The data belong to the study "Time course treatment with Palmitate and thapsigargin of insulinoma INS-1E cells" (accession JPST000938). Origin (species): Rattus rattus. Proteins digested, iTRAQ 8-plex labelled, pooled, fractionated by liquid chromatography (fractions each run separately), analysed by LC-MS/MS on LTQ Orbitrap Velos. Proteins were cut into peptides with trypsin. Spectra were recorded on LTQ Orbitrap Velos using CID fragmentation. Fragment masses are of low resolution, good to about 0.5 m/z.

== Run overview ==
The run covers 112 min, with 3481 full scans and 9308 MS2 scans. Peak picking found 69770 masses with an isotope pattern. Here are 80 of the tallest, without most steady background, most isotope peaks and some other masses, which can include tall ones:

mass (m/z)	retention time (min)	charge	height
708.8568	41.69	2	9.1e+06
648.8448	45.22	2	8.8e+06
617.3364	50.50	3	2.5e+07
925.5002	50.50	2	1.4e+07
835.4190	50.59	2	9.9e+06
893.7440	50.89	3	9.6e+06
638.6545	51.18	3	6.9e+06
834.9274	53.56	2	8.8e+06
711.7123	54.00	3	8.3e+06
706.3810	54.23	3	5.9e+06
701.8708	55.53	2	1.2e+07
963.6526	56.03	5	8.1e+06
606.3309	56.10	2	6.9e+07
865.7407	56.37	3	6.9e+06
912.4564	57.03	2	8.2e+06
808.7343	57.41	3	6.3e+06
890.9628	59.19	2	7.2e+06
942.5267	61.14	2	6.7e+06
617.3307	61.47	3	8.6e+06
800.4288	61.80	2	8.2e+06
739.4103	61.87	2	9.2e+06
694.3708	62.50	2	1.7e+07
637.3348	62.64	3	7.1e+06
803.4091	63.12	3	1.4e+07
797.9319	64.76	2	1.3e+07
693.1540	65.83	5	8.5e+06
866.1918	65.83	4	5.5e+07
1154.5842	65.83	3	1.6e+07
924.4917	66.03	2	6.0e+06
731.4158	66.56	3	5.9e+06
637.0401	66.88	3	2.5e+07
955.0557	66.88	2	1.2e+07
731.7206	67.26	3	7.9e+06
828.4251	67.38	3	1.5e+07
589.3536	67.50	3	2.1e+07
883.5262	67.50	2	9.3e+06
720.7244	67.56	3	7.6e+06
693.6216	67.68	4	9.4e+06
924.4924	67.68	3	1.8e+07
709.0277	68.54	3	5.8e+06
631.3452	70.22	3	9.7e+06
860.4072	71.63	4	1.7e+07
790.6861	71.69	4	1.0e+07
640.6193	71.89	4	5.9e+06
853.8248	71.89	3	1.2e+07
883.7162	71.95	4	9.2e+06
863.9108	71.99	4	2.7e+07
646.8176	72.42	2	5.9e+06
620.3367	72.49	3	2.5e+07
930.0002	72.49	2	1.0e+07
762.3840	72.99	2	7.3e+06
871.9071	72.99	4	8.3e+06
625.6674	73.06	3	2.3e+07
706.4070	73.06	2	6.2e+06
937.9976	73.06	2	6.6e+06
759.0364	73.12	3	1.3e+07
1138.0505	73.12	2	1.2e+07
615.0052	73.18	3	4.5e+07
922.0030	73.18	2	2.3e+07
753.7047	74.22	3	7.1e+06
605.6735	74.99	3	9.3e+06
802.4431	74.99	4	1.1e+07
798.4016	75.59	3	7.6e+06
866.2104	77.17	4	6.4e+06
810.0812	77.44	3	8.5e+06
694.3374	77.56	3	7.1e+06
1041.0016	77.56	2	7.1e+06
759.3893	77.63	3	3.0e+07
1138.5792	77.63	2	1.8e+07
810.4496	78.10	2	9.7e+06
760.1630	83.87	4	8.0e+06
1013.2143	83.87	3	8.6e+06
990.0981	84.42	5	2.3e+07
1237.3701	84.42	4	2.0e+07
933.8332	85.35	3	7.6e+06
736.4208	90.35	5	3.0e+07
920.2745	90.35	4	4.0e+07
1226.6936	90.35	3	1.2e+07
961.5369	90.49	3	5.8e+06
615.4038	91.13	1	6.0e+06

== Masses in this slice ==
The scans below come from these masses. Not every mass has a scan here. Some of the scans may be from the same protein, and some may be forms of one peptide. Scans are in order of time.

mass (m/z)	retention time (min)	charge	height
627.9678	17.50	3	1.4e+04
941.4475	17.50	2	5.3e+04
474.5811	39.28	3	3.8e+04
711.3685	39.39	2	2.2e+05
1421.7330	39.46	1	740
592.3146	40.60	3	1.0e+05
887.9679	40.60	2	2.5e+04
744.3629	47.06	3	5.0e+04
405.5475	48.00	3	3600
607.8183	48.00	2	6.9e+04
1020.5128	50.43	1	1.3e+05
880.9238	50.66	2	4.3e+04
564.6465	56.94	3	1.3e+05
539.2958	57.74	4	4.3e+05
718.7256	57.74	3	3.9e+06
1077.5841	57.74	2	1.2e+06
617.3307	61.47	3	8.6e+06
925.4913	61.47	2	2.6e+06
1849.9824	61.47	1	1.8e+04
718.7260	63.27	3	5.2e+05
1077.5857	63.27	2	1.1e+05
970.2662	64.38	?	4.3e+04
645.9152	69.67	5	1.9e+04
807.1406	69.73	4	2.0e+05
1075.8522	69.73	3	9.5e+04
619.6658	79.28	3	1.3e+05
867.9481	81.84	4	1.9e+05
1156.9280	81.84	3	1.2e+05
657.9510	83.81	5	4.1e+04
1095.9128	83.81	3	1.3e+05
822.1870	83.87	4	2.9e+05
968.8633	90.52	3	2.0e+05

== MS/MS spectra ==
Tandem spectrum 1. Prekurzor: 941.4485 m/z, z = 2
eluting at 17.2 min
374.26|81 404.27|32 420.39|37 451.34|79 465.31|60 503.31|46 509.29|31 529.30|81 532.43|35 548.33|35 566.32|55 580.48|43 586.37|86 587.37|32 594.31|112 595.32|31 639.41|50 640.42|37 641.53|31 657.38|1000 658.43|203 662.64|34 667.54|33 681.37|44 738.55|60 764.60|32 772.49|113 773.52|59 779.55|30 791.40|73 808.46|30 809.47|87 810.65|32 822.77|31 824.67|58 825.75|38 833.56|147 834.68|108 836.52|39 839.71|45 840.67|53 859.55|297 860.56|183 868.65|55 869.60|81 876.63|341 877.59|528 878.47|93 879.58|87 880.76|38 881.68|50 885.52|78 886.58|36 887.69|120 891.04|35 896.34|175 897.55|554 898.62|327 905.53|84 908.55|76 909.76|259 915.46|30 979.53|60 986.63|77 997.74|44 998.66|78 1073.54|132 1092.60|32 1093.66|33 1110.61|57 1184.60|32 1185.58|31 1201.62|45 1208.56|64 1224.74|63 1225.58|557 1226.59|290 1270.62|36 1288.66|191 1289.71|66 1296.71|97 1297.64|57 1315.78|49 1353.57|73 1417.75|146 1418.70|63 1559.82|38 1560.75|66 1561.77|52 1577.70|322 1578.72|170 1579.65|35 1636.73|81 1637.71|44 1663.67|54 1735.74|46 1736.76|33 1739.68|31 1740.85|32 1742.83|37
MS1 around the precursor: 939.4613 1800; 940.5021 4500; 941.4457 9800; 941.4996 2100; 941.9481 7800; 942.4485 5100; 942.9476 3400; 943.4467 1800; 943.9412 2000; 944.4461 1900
Marked peaks:
- y5, 529.30
- y6 +G, 586.37
- y7 +A, 657.38
- y8 +D, 772.49
- y9 +L, 885.52
- y10 +T, 986.63
- y11 +S, 1073.54
- y12 +Q, 1201.62
- y13 +S, 1288.66
- y14 +E, 1417.75
- b1 +[iTRAQ8plex]-C[Carbamidomethyl], 465.31
- b2 +E, 594.31
- b3 +S, 681.37
- b4 +Q, 809.47
- b5 +S, 896.34
- b7 +TL, 1110.61
- b8 +D, 1225.58
- b9 +A, 1296.71
- b10 +G, 1353.57
- b13 +PGE, 1636.73
- y7-H2O, 639.41
- y12-NH3, 1184.60
- y13-H2O, 1270.62
- b4-H2O, 791.40
- b6-H2O, 979.53
- b7-H2O, 1092.60
- b8-NH3, 1208.56
- a2, 566.32
- y6 iso1, 587.37
- b2 iso1, 595.32
- y7 iso1, 658.43
- y8 iso1, 773.52
- b4 iso1, 810.65
- y9 iso1, 886.58
- b8 iso1, 1226.59
- y13 iso1, 1289.71
- b9 iso1, 1297.64
- y14 iso1, 1418.70
- b13 iso1, 1637.71
Best candidate: [iTRAQ8plex]-C[Carbamidomethyl]ESQSTLDAGPGEAR (very high, 99%)
Source protein: Neuronal pentraxin-1 (Nptx1, P47971, Rattus norvegicus)

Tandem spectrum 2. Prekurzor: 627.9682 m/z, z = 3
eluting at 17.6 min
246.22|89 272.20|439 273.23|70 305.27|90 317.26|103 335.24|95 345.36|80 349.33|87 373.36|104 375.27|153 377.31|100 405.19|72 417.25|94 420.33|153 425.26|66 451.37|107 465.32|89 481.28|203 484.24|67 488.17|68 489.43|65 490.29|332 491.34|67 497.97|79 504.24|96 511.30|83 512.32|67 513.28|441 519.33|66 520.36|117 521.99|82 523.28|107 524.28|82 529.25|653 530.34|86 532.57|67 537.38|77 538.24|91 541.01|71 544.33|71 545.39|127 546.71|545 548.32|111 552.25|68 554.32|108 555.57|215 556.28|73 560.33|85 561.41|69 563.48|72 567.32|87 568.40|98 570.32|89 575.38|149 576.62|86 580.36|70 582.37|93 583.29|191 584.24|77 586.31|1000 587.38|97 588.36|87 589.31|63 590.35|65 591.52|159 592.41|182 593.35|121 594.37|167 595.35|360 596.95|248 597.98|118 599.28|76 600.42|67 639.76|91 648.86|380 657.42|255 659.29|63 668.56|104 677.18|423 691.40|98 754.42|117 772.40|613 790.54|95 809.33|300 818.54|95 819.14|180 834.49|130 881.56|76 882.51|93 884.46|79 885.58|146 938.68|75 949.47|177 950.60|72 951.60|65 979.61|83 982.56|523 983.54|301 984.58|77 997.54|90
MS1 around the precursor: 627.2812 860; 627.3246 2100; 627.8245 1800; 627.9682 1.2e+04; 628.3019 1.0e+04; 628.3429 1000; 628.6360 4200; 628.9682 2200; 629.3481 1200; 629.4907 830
Same neutral mass as scan 1, at another charge and at about the same time. The peaks in common include scan 1's b1, b2, b4, y5, y6, y7 and y8.
Marked peaks:
- y2 +AR, 246.22
- y3 +E, 375.27
- y5 +PG, 529.25
- y6 +G, 586.31
- y7 +A, 657.42
- y8 +D, 772.40
- y11^2+ +STL, 537.38
- b1 +[iTRAQ8plex]-C[Carbamidomethyl], 465.32
- b2 +E, 594.37
- b4 +SQ, 809.33
- b6 +ST, 997.54
- b9^2+ +LDA, 648.86
- b10^2+ +G, 677.18
- b13^2+ +PGE, 819.14
- y5-H2O, 511.30
- b7-H2O^2+, 546.71
- b12^2+ or y8-H2O, 754.42
- y5 iso1, 530.34
- y6 iso1, 587.38
Best candidate: [iTRAQ8plex]-C[Carbamidomethyl]ESQSTLDAGPGEAR (very high, 99%)
Source protein: Neuronal pentraxin-1 (Nptx1, P47971, Rattus norvegicus)

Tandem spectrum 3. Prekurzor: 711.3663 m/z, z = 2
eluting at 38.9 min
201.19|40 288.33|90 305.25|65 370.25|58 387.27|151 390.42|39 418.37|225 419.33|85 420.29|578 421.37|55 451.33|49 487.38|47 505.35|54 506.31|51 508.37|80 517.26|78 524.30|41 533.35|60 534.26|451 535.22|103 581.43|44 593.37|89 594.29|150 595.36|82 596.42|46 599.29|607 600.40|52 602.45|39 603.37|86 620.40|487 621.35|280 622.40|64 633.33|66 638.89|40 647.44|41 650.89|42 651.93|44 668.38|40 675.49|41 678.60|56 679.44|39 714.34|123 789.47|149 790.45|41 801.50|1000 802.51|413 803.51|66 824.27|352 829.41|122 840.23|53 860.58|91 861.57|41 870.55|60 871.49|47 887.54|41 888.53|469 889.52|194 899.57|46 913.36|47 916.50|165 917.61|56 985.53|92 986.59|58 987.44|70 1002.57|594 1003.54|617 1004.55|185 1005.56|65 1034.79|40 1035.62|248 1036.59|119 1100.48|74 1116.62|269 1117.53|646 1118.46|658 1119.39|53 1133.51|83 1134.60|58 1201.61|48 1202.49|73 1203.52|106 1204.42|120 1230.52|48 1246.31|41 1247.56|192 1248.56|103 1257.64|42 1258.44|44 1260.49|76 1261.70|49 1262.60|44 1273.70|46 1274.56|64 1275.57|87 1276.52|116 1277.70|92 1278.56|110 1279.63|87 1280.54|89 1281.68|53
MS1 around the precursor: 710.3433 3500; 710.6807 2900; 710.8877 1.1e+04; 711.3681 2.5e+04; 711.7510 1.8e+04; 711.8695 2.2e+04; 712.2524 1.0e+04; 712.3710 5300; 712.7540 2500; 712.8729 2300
Marked peaks:
- y3 +PDR, 387.27
- y5 +VF, 633.33
- y7 +PA, 801.50
- y8 +S, 888.53
- y9 +N, 1002.57
- b1 +[iTRAQ8plex]-D, 420.29
- b3 +NS, 621.35
- b5 +PA, 789.47
- b7 +VF, 1035.62
- b9 +PD, 1247.56
- y3-NH3, 370.25
- y9-NH3, 985.53
- b3-H2O, 603.37
- a3, 593.37
- a6, 860.58
- y4 or b2, 534.26
- b1 iso1, 421.37
- b3 iso1, 622.40
- b5 iso1, 790.45
- y7 iso1, 802.51
- y8 iso1, 889.52
- y9-NH3 iso1, 986.59
- b7 iso1, 1036.59
- b9 iso1, 1248.56
Best candidate: [iTRAQ8plex]-DNSPAVFPDR (very high, 99%)
Source protein: RNA polymerase II subunit A C-terminal domain phosphatase (Ctdp1, A0A0G2K0J7, Rattus norvegicus)

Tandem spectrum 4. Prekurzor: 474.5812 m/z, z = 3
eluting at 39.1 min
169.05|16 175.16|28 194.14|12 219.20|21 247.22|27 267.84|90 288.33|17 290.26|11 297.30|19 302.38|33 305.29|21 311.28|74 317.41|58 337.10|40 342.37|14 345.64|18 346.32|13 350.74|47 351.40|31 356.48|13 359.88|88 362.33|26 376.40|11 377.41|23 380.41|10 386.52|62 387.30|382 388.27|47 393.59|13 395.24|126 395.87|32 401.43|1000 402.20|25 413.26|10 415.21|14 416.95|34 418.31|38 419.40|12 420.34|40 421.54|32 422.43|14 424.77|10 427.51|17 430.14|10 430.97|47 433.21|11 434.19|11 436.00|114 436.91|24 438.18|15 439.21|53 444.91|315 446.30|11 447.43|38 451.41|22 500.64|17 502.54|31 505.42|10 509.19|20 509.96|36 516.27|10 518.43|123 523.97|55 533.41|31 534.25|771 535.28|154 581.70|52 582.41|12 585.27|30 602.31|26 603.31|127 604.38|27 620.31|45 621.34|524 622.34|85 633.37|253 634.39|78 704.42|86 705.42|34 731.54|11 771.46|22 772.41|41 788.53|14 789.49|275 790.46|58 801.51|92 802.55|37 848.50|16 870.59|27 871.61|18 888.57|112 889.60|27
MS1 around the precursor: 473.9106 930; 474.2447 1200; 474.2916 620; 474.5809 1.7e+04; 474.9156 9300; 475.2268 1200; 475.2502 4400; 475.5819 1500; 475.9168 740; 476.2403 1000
Same neutral mass as scan 3, at another charge and at about the same time. Recurring here: scan 3's b1, b3, b5, y3, y5 and y7.
Marked peaks:
- y1 +R, 175.16
- y3 +PD, 387.30
- y5 +VF, 633.37
- y5^2+, 317.41
- y6 +A, 704.42
- y7 +P, 801.51
- y7^2+, 401.43
- b1 +[iTRAQ8plex]-D, 420.34
- b3 +NS, 621.34
- b4^2+ +P, 359.88
- b5 +A, 789.49
- b5^2+, 395.24
- b7^2+ +VF, 518.43
- b3-H2O, 603.31
- b5-H2O, 771.46
- y4^2+ or b2^2+, 267.84
- b6-H2O^2+ or y8-H2O^2+, 436.00
- y8^2+ or b6^2+, 444.91
- y4 or b2, 534.25
- b6 or y8, 888.57
- y3 iso1, 388.27
- b3 iso1, 622.34
- y5 iso1, 634.39
- y6 iso1, 705.42
- b5 iso1, 790.46
- y7 iso1, 802.55
Best candidate: [iTRAQ8plex]-DNSPAVFPDR (very high, 99%)
Source protein: RNA polymerase II subunit A C-terminal domain phosphatase (Ctdp1, A0A0G2K0J7, Rattus norvegicus)

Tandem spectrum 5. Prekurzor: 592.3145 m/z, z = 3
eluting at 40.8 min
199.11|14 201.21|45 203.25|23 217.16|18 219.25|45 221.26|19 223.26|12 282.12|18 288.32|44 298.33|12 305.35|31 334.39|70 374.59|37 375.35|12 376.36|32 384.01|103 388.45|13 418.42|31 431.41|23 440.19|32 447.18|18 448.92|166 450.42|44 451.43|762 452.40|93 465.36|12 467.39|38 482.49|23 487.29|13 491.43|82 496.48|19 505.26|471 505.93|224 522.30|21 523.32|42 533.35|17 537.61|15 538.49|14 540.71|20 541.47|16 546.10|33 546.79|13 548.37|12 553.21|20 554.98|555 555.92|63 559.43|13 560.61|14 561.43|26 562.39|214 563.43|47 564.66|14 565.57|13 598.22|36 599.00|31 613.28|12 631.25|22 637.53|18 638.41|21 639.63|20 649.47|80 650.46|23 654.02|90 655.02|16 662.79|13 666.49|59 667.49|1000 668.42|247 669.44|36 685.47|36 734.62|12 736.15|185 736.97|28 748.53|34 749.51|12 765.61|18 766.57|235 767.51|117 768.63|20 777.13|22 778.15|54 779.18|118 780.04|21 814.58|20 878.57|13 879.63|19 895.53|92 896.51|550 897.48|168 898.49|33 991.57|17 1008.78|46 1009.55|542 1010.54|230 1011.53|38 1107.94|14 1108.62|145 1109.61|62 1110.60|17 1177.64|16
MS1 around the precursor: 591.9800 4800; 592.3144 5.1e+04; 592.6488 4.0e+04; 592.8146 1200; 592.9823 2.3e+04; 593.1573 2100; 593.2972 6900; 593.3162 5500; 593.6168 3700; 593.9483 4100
Marked peaks:
- y1 +K[iTRAQ8plex], 451.43
- y3 +SE, 667.49
- y3^2+, 334.39
- y4 +V, 766.57
- y4^2+, 384.01
- y6 +EI, 1008.78
- b1 +[iTRAQ8plex]-A, 376.36
- b2 +M[Oxidation], 523.32
- b3 +D, 638.41
- b5 +EE, 896.51
- b5^2+, 448.92
- b6 +I, 1009.55
- b7 +V, 1108.62
- b7^2+, 554.98
- y2-H2O, 562.39
- y3-H2O, 649.47
- y4-H2O, 748.53
- y5-H2O^2+, 431.41
- b9-H2O^2+, 654.02
- b6^2+ or y6^2+, 505.26
- y1 iso1, 452.40
- y3 iso1, 668.42
- y4-H2O iso1, 749.51
- b5 iso1, 897.48
- b6 iso1, 1010.54
- b7 iso1, 1109.61
Best candidate: [iTRAQ8plex]-AM[Oxidation]DEEIVSEK[iTRAQ8plex] (very high, 99%)
Source protein: Sodium/hydrogen exchanger 6 (Slc9a6, D3ZJ86, Rattus norvegicus)

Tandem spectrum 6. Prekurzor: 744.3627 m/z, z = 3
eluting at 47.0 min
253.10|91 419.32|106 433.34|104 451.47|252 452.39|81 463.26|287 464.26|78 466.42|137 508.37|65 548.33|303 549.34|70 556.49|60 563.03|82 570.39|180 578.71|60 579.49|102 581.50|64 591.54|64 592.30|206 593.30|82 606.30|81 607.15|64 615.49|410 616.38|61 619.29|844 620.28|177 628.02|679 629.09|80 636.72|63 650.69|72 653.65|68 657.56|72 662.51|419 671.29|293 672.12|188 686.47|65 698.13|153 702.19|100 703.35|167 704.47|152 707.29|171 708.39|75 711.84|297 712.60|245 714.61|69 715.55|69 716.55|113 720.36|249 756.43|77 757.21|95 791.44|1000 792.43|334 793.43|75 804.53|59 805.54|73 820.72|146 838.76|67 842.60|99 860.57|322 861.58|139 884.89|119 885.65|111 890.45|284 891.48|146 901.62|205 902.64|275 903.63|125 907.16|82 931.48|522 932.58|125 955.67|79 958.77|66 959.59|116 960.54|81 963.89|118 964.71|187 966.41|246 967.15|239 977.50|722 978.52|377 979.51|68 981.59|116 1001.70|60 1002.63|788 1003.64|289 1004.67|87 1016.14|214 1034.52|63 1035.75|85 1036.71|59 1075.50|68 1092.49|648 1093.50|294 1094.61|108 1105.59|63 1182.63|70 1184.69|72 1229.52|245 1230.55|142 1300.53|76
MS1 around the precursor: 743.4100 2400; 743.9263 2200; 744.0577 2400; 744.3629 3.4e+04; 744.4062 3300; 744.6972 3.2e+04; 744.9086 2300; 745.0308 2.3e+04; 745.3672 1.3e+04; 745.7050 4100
Marked peaks:
- y4, 463.26
- y5 +E, 592.30
- y6 +Q, 720.36
- y7 +A, 791.44
- y8 +V, 890.45
- y10 +DS, 1092.49
- y11 +H, 1229.52
- y11^2+, 615.49
- y12 +A, 1300.53
- y13^2+ +A, 686.47
- y17^2+, 907.16
- b1 +[iTRAQ8plex]-N, 419.32
- b2 +E, 548.33
- b3 +A, 619.29
- b5 +IQ, 860.57
- b6 +A, 931.48
- b7 +A, 1002.63
- b8^2+ +H, 570.39
- b9^2+ +D, 628.02
- b10^2+ +S, 671.29
- b12^2+ +VA, 756.43
- b13^2+ +Q, 820.72
- b14^2+ +E, 884.89
- y6-NH3, 703.35
- y10-NH3, 1075.50
- b10-H2O^2+, 662.51
- y16^2+ or b5-H2O, 842.60
- y9 or b16^2+, 977.50
- y4 iso1, 464.26
- b2 iso1, 549.34
- y5 iso1, 593.30
- b3 iso1, 620.28
- y7 iso1, 792.43
- b5 iso1, 861.58
- y8 iso1, 891.48
- b6 iso1, 932.58
- b7 iso1, 1003.64
- y10 iso1, 1093.50
- y11 iso1, 1230.55
Best candidate: [iTRAQ8plex]-NEAIQAAHDSVAQEGQCR (very high, 99%)
Source protein: Ubiquitin carboxyl-terminal hydrolase isozyme L1 (Uchl1, Q00981, Rattus norvegicus)

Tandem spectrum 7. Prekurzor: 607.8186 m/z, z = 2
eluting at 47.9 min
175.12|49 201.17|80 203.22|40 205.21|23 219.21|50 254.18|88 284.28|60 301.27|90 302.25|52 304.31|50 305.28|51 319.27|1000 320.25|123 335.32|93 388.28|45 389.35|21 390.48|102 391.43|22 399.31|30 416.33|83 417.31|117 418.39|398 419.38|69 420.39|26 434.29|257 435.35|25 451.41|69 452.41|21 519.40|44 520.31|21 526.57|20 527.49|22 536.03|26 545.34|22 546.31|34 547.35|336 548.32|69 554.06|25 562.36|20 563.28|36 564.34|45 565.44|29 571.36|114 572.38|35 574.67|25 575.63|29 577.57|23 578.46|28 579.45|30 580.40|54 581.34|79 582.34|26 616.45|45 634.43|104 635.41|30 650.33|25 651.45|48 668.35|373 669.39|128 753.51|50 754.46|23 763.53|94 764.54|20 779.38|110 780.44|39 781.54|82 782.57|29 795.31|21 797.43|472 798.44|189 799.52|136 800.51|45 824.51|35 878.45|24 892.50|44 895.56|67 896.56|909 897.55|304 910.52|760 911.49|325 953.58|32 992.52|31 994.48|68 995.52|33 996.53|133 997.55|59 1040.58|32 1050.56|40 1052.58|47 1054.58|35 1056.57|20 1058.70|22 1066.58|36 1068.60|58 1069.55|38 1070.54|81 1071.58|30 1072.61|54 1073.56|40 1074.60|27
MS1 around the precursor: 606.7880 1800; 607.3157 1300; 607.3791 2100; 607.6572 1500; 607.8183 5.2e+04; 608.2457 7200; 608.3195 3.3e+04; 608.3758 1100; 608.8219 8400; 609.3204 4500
Marked peaks:
- y1 +R, 175.12
- y3 +GS, 319.27
- y4 +N[Deamidated], 434.29
- y5 +F, 581.34
- y6 +S, 668.35
- y7 +E, 797.43
- b1 +[iTRAQ8plex]-L, 418.39
- b2 +E, 547.35
- b3 +S, 634.43
- b4 +F, 781.54
- b5 +N[Deamidated], 896.56
- b6 +G, 953.58
- b7 +S, 1040.58
- y3-H2O, 301.27
- y4-H2O, 416.33
- y4-NH3, 417.31
- y5-NH3, 564.34
- y6-H2O, 650.33
- y7-H2O, 779.38
- b3-H2O, 616.45
- b4-H2O, 763.53
- b5-H2O, 878.45
- a2, 519.40
- a1 or y7-H2O^2+, 390.48
- b1 iso1, 419.38
- y4 iso1, 435.35
- b2 iso1, 548.32
- y5 iso1, 582.34
- b3 iso1, 635.41
- y6 iso1, 669.39
- b4-H2O iso1, 764.54
- b4 iso1, 782.57
- y7 iso1, 798.44
- b5 iso1, 897.55
Best candidate: [iTRAQ8plex]-LESFN[Deamidated]GSR (very high, 99%)
Source protein: BRISC and BRCA1-A complex member 1 (Babam1, Q5XIJ6, Rattus norvegicus)

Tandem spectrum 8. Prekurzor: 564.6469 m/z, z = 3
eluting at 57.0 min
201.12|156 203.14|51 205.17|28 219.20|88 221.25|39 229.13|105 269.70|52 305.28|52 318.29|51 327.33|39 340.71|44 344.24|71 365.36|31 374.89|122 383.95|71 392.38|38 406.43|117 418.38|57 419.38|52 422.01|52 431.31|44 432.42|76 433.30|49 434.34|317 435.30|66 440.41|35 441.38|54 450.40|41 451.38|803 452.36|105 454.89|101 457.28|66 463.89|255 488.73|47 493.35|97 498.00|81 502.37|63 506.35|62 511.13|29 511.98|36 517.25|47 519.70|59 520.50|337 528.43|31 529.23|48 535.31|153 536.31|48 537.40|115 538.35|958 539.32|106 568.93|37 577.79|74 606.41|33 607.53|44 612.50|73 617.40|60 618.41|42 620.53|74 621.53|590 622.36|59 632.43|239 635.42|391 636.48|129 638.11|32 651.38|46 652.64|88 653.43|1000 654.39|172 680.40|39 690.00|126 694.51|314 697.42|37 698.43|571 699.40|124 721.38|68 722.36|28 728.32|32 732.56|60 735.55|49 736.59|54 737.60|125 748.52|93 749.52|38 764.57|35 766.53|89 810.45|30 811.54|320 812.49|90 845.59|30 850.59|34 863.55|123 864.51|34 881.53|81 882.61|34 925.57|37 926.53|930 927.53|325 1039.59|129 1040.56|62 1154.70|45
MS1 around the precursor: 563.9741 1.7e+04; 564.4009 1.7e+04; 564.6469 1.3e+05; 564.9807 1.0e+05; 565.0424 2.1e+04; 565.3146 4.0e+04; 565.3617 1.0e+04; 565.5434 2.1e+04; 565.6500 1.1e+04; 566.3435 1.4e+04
Marked peaks:
- y1 +K[iTRAQ8plex], 451.38
- y2 +S, 538.35
- y3 +D, 653.43
- y4 +L, 766.53
- y4^2+, 383.95
- y5 +D, 881.53
- y5^2+, 441.38
- y6^2+ +L, 498.00
- b1 +[iTRAQ8plex]-E, 434.34
- b2 +T, 535.31
- b3 +Y, 698.43
- b4 +L, 811.54
- b4^2+, 406.43
- b5 +D, 926.53
- b5^2+, 463.89
- b6 +L, 1039.59
- b6^2+, 520.50
- b7 +D, 1154.70
- b8^2+ +S, 621.53
- y3-H2O, 635.42
- y4-H2O, 748.52
- y4-H2O^2+, 374.89
- y5-H2O, 863.55
- b3-H2O, 680.40
- b5-H2O^2+, 454.89
- b1 iso1, 435.30
- y1 iso1, 452.36
- b2 iso1, 536.31
- y2 iso1, 539.32
- y3-H2O iso1, 636.48
- y3 iso1, 654.39
- b3 iso1, 699.40
- b4 iso1, 812.49
- y5 iso1, 882.61
- b5 iso1, 927.53
- b6 iso1, 1040.56
Best candidate: [iTRAQ8plex]-ETYLDLDSK[iTRAQ8plex] (very high, 99%)
Source protein: Structural maintenance of chromosomes protein 6 (Smc6, D4AB26, Rattus norvegicus)

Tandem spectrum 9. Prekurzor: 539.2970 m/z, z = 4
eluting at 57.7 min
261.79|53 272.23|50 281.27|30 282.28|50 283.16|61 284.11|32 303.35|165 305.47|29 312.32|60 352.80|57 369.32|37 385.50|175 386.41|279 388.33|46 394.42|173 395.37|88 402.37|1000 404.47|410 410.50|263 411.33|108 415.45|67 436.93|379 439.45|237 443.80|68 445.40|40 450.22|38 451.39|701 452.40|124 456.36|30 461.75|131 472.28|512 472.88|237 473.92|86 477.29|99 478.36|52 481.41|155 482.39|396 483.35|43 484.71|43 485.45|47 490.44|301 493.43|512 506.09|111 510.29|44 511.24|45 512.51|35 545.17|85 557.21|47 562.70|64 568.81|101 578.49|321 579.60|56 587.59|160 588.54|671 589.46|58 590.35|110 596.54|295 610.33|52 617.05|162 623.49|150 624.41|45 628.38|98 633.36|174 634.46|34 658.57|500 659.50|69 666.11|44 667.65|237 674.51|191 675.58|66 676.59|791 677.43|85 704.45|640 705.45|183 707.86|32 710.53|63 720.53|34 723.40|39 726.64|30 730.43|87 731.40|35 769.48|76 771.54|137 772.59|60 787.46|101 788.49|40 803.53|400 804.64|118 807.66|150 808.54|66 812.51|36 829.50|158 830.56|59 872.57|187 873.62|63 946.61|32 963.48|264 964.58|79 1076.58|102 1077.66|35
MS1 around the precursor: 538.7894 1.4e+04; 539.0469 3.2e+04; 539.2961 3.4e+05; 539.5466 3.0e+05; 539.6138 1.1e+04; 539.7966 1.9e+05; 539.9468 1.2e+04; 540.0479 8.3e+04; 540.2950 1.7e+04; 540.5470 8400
Marked peaks:
- y1 +K[iTRAQ8plex], 451.39
- y3 +TA, 623.49
- y4 +S, 710.53
- y5 +P, 807.66
- y5^2+, 404.47
- y7^2+ +GD, 490.44
- y9^2+ +IV, 596.54
- y10^2+ +C[Carbamidomethyl], 676.59
- b2 +[iTRAQ8plex]-GD, 477.29
- b3 +I, 590.35
- b4 +N, 704.45
- b5 +V, 803.53
- b6 +C[Carbamidomethyl], 963.48
- b7 +I, 1076.58
- b8^2+ +V, 588.54
- b9^2+ +G, 617.05
- b10^2+ +D, 674.51
- y1 iso1, 452.40
- y3 iso1, 624.41
- b4 iso1, 705.45
- b5 iso1, 804.64
- y5 iso1, 808.54
- b6 iso1, 964.58
- b7 iso1, 1077.66
Best candidate: [iTRAQ8plex]-GDINVC[Carbamidomethyl]IVGDPSTAK[iTRAQ8plex] (very high, 99%)
Source protein: DNA replication licensing factor MCM6 (Mcm6, A0ABK0L4H1, Rattus norvegicus)

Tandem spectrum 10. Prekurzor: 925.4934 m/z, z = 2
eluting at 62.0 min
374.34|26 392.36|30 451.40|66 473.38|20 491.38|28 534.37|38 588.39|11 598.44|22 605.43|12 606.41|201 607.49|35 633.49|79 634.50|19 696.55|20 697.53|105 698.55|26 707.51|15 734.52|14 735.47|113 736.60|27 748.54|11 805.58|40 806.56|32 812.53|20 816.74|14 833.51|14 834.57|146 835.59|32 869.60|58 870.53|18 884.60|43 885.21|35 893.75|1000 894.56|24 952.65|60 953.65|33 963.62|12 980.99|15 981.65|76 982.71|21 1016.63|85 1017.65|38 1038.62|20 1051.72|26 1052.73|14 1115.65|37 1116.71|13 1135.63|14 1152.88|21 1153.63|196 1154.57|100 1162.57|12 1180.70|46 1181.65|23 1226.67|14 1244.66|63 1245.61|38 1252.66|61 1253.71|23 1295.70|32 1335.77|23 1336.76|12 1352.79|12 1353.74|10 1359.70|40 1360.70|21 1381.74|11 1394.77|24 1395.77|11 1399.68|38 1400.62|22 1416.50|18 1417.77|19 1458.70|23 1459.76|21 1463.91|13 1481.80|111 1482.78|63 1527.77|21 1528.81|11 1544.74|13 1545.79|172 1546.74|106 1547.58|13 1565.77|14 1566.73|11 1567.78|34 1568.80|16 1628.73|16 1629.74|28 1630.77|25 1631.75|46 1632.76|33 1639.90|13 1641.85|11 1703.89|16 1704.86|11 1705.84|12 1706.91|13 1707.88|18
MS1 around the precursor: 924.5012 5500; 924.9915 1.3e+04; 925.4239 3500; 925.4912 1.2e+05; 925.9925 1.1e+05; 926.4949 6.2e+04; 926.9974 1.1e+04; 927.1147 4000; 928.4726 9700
Marked peaks:
- y1 +K[iTRAQ8plex], 451.40
- y2 +M[Oxidation], 598.44
- y3 +V, 697.53
- y4 +D, 812.53
- y5 +G, 869.60
- y6 +F, 1016.63
- y7 +V, 1115.65
- y8 +E, 1244.66
- y9 +D, 1359.70
- b1 +[iTRAQ8plex]-S, 392.36
- b2 +V, 491.38
- b3 +D, 606.41
- b4 +E, 735.47
- b5 +V, 834.57
- b6 +F, 981.65
- b7 +G, 1038.62
- b8 +D, 1153.63
- b9 +V, 1252.66
- b10 +M[Oxidation], 1399.68
- b3 iso1, 607.49
- y3 iso1, 698.55
- b4 iso1, 736.60
- b5 iso1, 835.59
- y5 iso1, 870.53
- b6 iso1, 982.71
- y6 iso1, 1017.65
- y7 iso1, 1116.71
- b8 iso1, 1154.57
- y8 iso1, 1245.61
- b9 iso1, 1253.71
- y9 iso1, 1360.70
- b10 iso1, 1400.62
Best candidate: [iTRAQ8plex]-SVDEVFGDVM[Oxidation]K[iTRAQ8plex] (very high, 99%)
Source protein: UMP-CMP kinase (Cmpk1, Q4KM73, Rattus norvegicus)

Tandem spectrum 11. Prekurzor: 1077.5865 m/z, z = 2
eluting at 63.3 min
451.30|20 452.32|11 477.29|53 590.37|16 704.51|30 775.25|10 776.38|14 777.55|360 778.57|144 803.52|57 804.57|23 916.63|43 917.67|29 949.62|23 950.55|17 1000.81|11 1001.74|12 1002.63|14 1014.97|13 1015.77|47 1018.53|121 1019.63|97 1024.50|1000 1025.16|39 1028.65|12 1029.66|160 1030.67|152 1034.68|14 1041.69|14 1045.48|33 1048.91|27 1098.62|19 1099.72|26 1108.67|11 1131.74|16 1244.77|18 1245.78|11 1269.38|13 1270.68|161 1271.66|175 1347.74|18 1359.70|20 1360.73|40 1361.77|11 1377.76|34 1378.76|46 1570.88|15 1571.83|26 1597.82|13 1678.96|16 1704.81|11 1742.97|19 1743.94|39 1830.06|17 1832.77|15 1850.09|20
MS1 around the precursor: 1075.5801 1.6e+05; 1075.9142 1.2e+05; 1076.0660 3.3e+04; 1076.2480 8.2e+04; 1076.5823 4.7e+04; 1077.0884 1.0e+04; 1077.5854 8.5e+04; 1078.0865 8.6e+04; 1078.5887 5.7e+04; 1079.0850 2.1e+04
Same neutral mass as scan 9, in a different charge state, but 6 min later. Shared peaks include that scan's b2, b4 and b5.
Marked peaks:
- b2 +[iTRAQ8plex]-GD, 477.29
- b4 +IN, 704.51
- b5 +V, 803.52
- b10, 1347.74
- b5 iso1, 804.57
Best candidate: [iTRAQ8plex]-GDINVC[Carbamidomethyl]IVGDPSTAK[iTRAQ8plex] (high, 90%)
Source protein: DNA replication licensing factor MCM6 (Mcm6, A0ABK0L4H1, Rattus norvegicus)

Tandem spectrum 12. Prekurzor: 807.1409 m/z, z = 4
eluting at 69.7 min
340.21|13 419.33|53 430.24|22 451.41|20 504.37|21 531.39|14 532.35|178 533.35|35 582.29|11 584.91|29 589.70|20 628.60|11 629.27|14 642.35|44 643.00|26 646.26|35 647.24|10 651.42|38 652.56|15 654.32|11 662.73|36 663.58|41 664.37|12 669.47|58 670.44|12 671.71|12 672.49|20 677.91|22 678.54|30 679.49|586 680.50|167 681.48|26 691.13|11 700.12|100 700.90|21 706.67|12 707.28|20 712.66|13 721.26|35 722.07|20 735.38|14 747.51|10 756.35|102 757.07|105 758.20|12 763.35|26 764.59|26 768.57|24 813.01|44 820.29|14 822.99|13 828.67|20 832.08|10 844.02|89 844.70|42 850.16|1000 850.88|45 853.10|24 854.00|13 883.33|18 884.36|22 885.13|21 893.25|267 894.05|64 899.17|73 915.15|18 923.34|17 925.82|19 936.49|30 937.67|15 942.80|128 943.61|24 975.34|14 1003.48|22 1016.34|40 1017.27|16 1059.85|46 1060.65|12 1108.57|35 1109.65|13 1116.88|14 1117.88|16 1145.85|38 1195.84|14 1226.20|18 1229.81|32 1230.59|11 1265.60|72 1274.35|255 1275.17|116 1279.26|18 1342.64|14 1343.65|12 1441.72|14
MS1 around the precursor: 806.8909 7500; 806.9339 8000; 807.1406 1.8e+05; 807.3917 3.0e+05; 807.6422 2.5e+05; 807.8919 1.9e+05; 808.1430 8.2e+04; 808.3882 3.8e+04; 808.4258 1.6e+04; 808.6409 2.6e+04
Marked peaks:
- y2 +W[Dioxidation]K[iTRAQ8plex], 669.47
- y3 +V, 768.57
- y6^2+ +RED, 584.91
- y7^2+ +D, 642.35
- y8^2+ +D, 700.12
- y9^2+ +I, 756.35
- y10^2+ +I, 813.01
- y11^2+ +C[Carbamidomethyl], 893.25
- y12^2+ +V, 942.80
- y13^2+ +M[Oxidation], 1016.34
- y14^2+ +S, 1059.85
- y16^2+ +GD, 1145.85
- y18^2+ +PC[Carbamidomethyl], 1274.35
- y18^3+, 850.16
- b1 +[iTRAQ8plex]-N, 419.33
- b2 +L, 532.35
- b3 +F, 679.49
- b5 +PC[Carbamidomethyl], 936.49
- b7 +GD, 1108.57
- b18^2+, 1229.81
- y18-H2O^3+, 844.02
- a2, 504.37
- b2 iso1, 533.35
- y2 iso1, 670.44
- b3 iso1, 680.50
- b5 iso1, 937.67
- b7 iso1, 1109.65
Best candidate: [iTRAQ8plex]-NLFPC[Carbamidomethyl]GDSM[Oxidation]VC[Carbamidomethyl]IIDDREDVW[Dioxidation]K[iTRAQ8plex] (high, 90%)
Source protein: RNA polymerase II subunit A C-terminal domain phosphatase (Ctdp1, A0A0G2K0J7, Rattus norvegicus)

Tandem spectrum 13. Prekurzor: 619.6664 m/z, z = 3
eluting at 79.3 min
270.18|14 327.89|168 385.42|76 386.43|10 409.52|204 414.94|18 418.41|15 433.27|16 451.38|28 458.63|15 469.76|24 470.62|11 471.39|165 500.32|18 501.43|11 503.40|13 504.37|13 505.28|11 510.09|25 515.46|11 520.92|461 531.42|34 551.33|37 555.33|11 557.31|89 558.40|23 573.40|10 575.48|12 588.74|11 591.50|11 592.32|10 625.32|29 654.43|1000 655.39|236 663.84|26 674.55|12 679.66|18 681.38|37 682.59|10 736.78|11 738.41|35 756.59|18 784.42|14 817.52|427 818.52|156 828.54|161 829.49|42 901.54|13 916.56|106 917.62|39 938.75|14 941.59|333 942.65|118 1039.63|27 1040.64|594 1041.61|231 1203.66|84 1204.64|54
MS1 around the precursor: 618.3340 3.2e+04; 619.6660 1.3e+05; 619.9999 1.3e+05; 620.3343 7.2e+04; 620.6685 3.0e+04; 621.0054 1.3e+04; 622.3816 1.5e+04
Marked peaks:
- y3 +PLR, 385.42
- y5 +GD, 557.31
- y6 +P, 654.43
- y6^2+, 327.89
- y7 +Y, 817.52
- y7^2+, 409.52
- y8 +V, 916.56
- b4, 681.38
- b5 +F, 828.54
- b6 +L, 941.59
- b6^2+, 471.39
- b7 +V, 1040.64
- b7^2+, 520.92
- b8 +Y, 1203.66
- y3 iso1, 386.43
- y5 iso1, 558.40
- y6 iso1, 655.39
- y7 iso1, 818.52
- b5 iso1, 829.49
- y8 iso1, 917.62
- b6 iso1, 942.65
- b7 iso1, 1041.61
- b8 iso1, 1204.64
Best candidate: [iTRAQ8plex]-FGGDFLVYPGDPLR (very high, 99%)
Source protein: tRNA-splicing endonuclease subunit Sen34 (Tsen34, A0ABK0L8H2, Rattus norvegicus)

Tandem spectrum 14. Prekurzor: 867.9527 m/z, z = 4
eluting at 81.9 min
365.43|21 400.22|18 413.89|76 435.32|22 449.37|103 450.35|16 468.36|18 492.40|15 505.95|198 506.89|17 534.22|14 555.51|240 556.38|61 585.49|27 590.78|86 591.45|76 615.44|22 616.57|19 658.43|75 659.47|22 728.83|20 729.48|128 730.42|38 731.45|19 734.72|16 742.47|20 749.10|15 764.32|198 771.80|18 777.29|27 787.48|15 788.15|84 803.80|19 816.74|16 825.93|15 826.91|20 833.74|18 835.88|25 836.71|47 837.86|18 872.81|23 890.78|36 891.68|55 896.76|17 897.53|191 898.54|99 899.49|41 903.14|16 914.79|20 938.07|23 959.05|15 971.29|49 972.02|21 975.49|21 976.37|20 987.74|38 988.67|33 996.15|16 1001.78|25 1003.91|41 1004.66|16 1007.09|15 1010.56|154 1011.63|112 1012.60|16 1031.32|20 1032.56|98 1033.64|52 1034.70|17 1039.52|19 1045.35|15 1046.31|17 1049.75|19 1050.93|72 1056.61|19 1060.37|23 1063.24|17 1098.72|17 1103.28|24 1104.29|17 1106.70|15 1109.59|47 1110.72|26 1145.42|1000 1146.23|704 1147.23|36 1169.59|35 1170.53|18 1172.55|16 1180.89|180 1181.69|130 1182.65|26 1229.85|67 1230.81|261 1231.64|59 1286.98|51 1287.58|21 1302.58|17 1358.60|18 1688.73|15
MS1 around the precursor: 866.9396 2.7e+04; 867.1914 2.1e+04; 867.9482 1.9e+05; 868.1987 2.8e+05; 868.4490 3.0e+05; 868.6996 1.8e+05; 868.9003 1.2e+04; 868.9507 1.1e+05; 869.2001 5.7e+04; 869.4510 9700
Marked peaks:
- y16^2+, 872.81
- y18^2+ +FD, 1003.91
- y21^2+ +PDA, 1145.42
- y24^2+ +IVA, 1286.98
- b2 +[iTRAQ8plex]-YM[Oxidation], 615.44
- b3 +N, 729.48
- b5 +PA, 897.53
- b5^2+, 449.37
- b6 +I, 1010.56
- b6^2+, 505.95
- b7 +V, 1109.59
- b7^2+, 555.51
- b8^2+ +A, 590.78
- b19^2+, 1169.59
- y5-NH3, 658.43
- y22^2+ or b8, 1180.89
- y5-NH3 iso1, 659.47
- b3 iso1, 730.42
- b5 iso1, 898.54
- b6 iso1, 1011.63
- b7 iso1, 1110.72
Best candidate: [iTRAQ8plex]-YM[Oxidation]NPAIVAPDAFDIIDLSAGGQLTTDQRR (high, 90%)
Source protein: IQ motif containing GTPase activating protein 1 (Iqgap1, A0A8I6AJK7, Rattus norvegicus)

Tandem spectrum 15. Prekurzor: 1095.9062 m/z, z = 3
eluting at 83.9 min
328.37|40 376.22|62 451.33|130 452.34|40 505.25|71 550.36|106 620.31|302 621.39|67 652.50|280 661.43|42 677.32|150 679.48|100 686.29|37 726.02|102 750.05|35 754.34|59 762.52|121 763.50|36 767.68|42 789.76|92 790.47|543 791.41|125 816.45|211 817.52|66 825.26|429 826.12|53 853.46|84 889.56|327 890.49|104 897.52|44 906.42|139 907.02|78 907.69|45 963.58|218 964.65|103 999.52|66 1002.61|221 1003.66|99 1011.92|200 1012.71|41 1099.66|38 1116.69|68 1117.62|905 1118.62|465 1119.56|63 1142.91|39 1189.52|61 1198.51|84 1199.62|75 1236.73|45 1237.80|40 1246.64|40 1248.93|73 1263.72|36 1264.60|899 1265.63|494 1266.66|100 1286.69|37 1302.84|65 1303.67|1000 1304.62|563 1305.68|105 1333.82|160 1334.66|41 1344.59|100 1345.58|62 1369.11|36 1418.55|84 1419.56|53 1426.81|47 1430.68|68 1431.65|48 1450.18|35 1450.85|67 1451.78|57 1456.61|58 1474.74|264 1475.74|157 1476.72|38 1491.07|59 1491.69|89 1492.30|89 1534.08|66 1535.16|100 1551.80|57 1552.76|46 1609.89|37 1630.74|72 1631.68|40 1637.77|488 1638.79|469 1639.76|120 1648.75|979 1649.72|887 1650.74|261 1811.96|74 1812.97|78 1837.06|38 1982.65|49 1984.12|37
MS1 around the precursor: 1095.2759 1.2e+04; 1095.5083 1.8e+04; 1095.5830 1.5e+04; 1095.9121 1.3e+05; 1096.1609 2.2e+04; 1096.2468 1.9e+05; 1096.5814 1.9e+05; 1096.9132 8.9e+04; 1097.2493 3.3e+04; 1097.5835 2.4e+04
Marked peaks:
- y1 +K[iTRAQ8plex], 451.33
- y2 +V, 550.36
- y3 +E, 679.48
- y4 +H, 816.45
- y5 +F, 963.58
- y8 +PQD, 1303.67
- y8^2+, 652.50
- y9 +F, 1450.85
- y9^2+, 726.02
- y10 +T, 1551.80
- y11 +P, 1648.75
- y11^2+, 825.26
- y12 +Y, 1811.96
- y12^2+, 906.42
- y14^2+ +PL, 1011.92
- y16^2+ +DF, 1142.91
- y18^2+ +VL, 1248.93
- y20^2+ +GI, 1333.82
- b1 +[iTRAQ8plex]-A, 376.22
- b2 +E, 505.25
- b3 +D, 620.31
- b4 +G, 677.32
- b5 +I, 790.47
- b6 +V, 889.56
- b7 +L, 1002.61
- b8 +D, 1117.62
- b9 +F, 1264.60
- b11 +PL, 1474.74
- b12 +Y, 1637.77
- b22^2+, 1418.55
- y3-H2O, 661.43
- y7-NH3, 1189.52
- y8-NH3, 1286.69
- b8-H2O, 1099.66
- b9-H2O, 1246.64
- a5 or y16^3+, 762.52
- y1 iso1, 452.34
- b3 iso1, 621.39
- b5 iso1, 791.41
- y4 iso1, 817.52
- b6 iso1, 890.49
- y5 iso1, 964.65
- b7 iso1, 1003.66
- b8 iso1, 1118.62
- b9 iso1, 1265.63
- y8 iso1, 1304.62
- y9 iso1, 1451.78
- b11 iso1, 1475.74
- y10 iso1, 1552.76
- b12 iso1, 1638.79
- y11 iso1, 1649.72
- y12 iso1, 1812.97
Best candidate: [iTRAQ8plex]-AEDGIVLDFPLYPTFPQDFHEVK[iTRAQ8plex] (high, 90%)
Source protein: Phenazine biosynthesis-like domain-containing protein (Pbld, Q68G31, Rattus norvegicus)

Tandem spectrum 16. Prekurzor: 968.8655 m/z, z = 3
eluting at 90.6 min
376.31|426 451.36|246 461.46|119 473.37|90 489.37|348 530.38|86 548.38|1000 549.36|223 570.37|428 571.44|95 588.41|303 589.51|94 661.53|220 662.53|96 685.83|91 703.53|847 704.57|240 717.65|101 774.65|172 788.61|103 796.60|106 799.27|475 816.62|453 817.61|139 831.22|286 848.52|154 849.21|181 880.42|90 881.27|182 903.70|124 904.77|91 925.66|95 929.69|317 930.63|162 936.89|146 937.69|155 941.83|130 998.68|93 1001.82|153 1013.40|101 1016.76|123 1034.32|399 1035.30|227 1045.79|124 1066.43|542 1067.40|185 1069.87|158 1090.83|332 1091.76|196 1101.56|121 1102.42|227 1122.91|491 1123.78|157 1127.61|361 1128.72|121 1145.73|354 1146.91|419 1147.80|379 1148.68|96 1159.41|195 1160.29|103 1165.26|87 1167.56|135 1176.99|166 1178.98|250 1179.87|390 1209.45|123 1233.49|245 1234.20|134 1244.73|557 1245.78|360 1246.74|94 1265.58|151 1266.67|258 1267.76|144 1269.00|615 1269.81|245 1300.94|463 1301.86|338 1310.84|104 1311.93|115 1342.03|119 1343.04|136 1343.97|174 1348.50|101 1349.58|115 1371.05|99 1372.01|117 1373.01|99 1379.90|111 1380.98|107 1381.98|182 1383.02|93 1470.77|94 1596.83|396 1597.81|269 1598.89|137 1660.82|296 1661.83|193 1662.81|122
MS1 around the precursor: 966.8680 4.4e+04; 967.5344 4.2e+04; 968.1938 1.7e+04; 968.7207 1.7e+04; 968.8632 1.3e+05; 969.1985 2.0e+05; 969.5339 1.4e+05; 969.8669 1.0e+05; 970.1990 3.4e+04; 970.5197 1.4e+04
Marked peaks: nothing assigned
Best candidate: unassigned

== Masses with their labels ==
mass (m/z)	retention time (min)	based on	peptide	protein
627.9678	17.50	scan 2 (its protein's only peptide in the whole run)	[iTRAQ8plex]-C[Carbamidomethyl]ESQSTLDAGPGEAR	Nptx1 (rests on one peptide)
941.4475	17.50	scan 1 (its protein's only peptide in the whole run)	[iTRAQ8plex]-C[Carbamidomethyl]ESQSTLDAGPGEAR	Nptx1 (rests on one peptide)
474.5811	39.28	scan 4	[iTRAQ8plex]-DNSPAVFPDR	Ctdp1
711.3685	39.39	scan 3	[iTRAQ8plex]-DNSPAVFPDR	Ctdp1
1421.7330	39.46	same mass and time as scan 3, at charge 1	[iTRAQ8plex]-DNSPAVFPDR	Ctdp1
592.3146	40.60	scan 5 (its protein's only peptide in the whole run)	[iTRAQ8plex]-AM[Oxidation]DEEIVSEK[iTRAQ8plex]	Slc9a6 (rests on one peptide)
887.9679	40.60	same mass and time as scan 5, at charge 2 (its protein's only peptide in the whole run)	[iTRAQ8plex]-AM[Oxidation]DEEIVSEK[iTRAQ8plex]	Slc9a6 (rests on one peptide)
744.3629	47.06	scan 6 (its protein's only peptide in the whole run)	[iTRAQ8plex]-NEAIQAAHDSVAQEGQCR	Uchl1 (rests on one peptide)
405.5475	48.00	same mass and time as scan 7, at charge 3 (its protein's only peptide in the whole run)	[iTRAQ8plex]-LESFN[Deamidated]GSR	Babam1 (rests on one peptide)
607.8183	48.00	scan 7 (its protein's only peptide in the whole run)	[iTRAQ8plex]-LESFN[Deamidated]GSR	Babam1 (rests on one peptide)
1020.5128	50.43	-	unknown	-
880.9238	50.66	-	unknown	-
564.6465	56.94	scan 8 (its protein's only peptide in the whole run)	[iTRAQ8plex]-ETYLDLDSK[iTRAQ8plex]	Smc6 (rests on one peptide)
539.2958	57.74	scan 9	[iTRAQ8plex]-GDINVC[Carbamidomethyl]IVGDPSTAK[iTRAQ8plex]	Mcm6
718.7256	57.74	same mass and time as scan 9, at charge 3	[iTRAQ8plex]-GDINVC[Carbamidomethyl]IVGDPSTAK[iTRAQ8plex]	Mcm6
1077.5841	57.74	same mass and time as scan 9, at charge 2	[iTRAQ8plex]-GDINVC[Carbamidomethyl]IVGDPSTAK[iTRAQ8plex]	Mcm6
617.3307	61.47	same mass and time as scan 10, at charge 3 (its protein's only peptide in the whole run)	[iTRAQ8plex]-SVDEVFGDVM[Oxidation]K[iTRAQ8plex]	Cmpk1 (rests on one peptide)
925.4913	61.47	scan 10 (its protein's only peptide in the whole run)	[iTRAQ8plex]-SVDEVFGDVM[Oxidation]K[iTRAQ8plex]	Cmpk1 (rests on one peptide)
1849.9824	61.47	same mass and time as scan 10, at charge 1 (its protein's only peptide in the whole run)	[iTRAQ8plex]-SVDEVFGDVM[Oxidation]K[iTRAQ8plex]	Cmpk1 (rests on one peptide)
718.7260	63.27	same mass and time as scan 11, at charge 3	[iTRAQ8plex]-GDINVC[Carbamidomethyl]IVGDPSTAK[iTRAQ8plex]	Mcm6
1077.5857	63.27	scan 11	[iTRAQ8plex]-GDINVC[Carbamidomethyl]IVGDPSTAK[iTRAQ8plex]	Mcm6
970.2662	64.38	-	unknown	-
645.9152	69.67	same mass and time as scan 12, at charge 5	[iTRAQ8plex]-NLFPC[Carbamidomethyl]GDSM[Oxidation]VC[Carbamidomethyl]IIDDREDVW[Dioxidation]K[iTRAQ8plex]	Ctdp1
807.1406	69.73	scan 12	[iTRAQ8plex]-NLFPC[Carbamidomethyl]GDSM[Oxidation]VC[Carbamidomethyl]IIDDREDVW[Dioxidation]K[iTRAQ8plex]	Ctdp1
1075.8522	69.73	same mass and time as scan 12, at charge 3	[iTRAQ8plex]-NLFPC[Carbamidomethyl]GDSM[Oxidation]VC[Carbamidomethyl]IIDDREDVW[Dioxidation]K[iTRAQ8plex]	Ctdp1
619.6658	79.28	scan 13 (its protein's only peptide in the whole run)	[iTRAQ8plex]-FGGDFLVYPGDPLR	Tsen34 (rests on one peptide)
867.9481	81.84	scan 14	[iTRAQ8plex]-YM[Oxidation]NPAIVAPDAFDIIDLSAGGQLTTDQRR	Iqgap1
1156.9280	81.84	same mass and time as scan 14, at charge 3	[iTRAQ8plex]-YM[Oxidation]NPAIVAPDAFDIIDLSAGGQLTTDQRR	Iqgap1
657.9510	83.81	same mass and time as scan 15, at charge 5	[iTRAQ8plex]-AEDGIVLDFPLYPTFPQDFHEVK[iTRAQ8plex]	Pbld
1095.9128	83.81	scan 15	[iTRAQ8plex]-AEDGIVLDFPLYPTFPQDFHEVK[iTRAQ8plex]	Pbld
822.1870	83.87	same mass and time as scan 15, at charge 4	[iTRAQ8plex]-AEDGIVLDFPLYPTFPQDFHEVK[iTRAQ8plex]	Pbld
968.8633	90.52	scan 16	unknown	-

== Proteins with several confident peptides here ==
- Scans 3, 4 and 12: 2 peptides of RNA polymerase II subunit A C-terminal domain phosphatase (Ctdp1, A0A0G2K0J7, Rattus norvegicus). These scans cover residues 346-366 and 798-807 of its 1030 residues.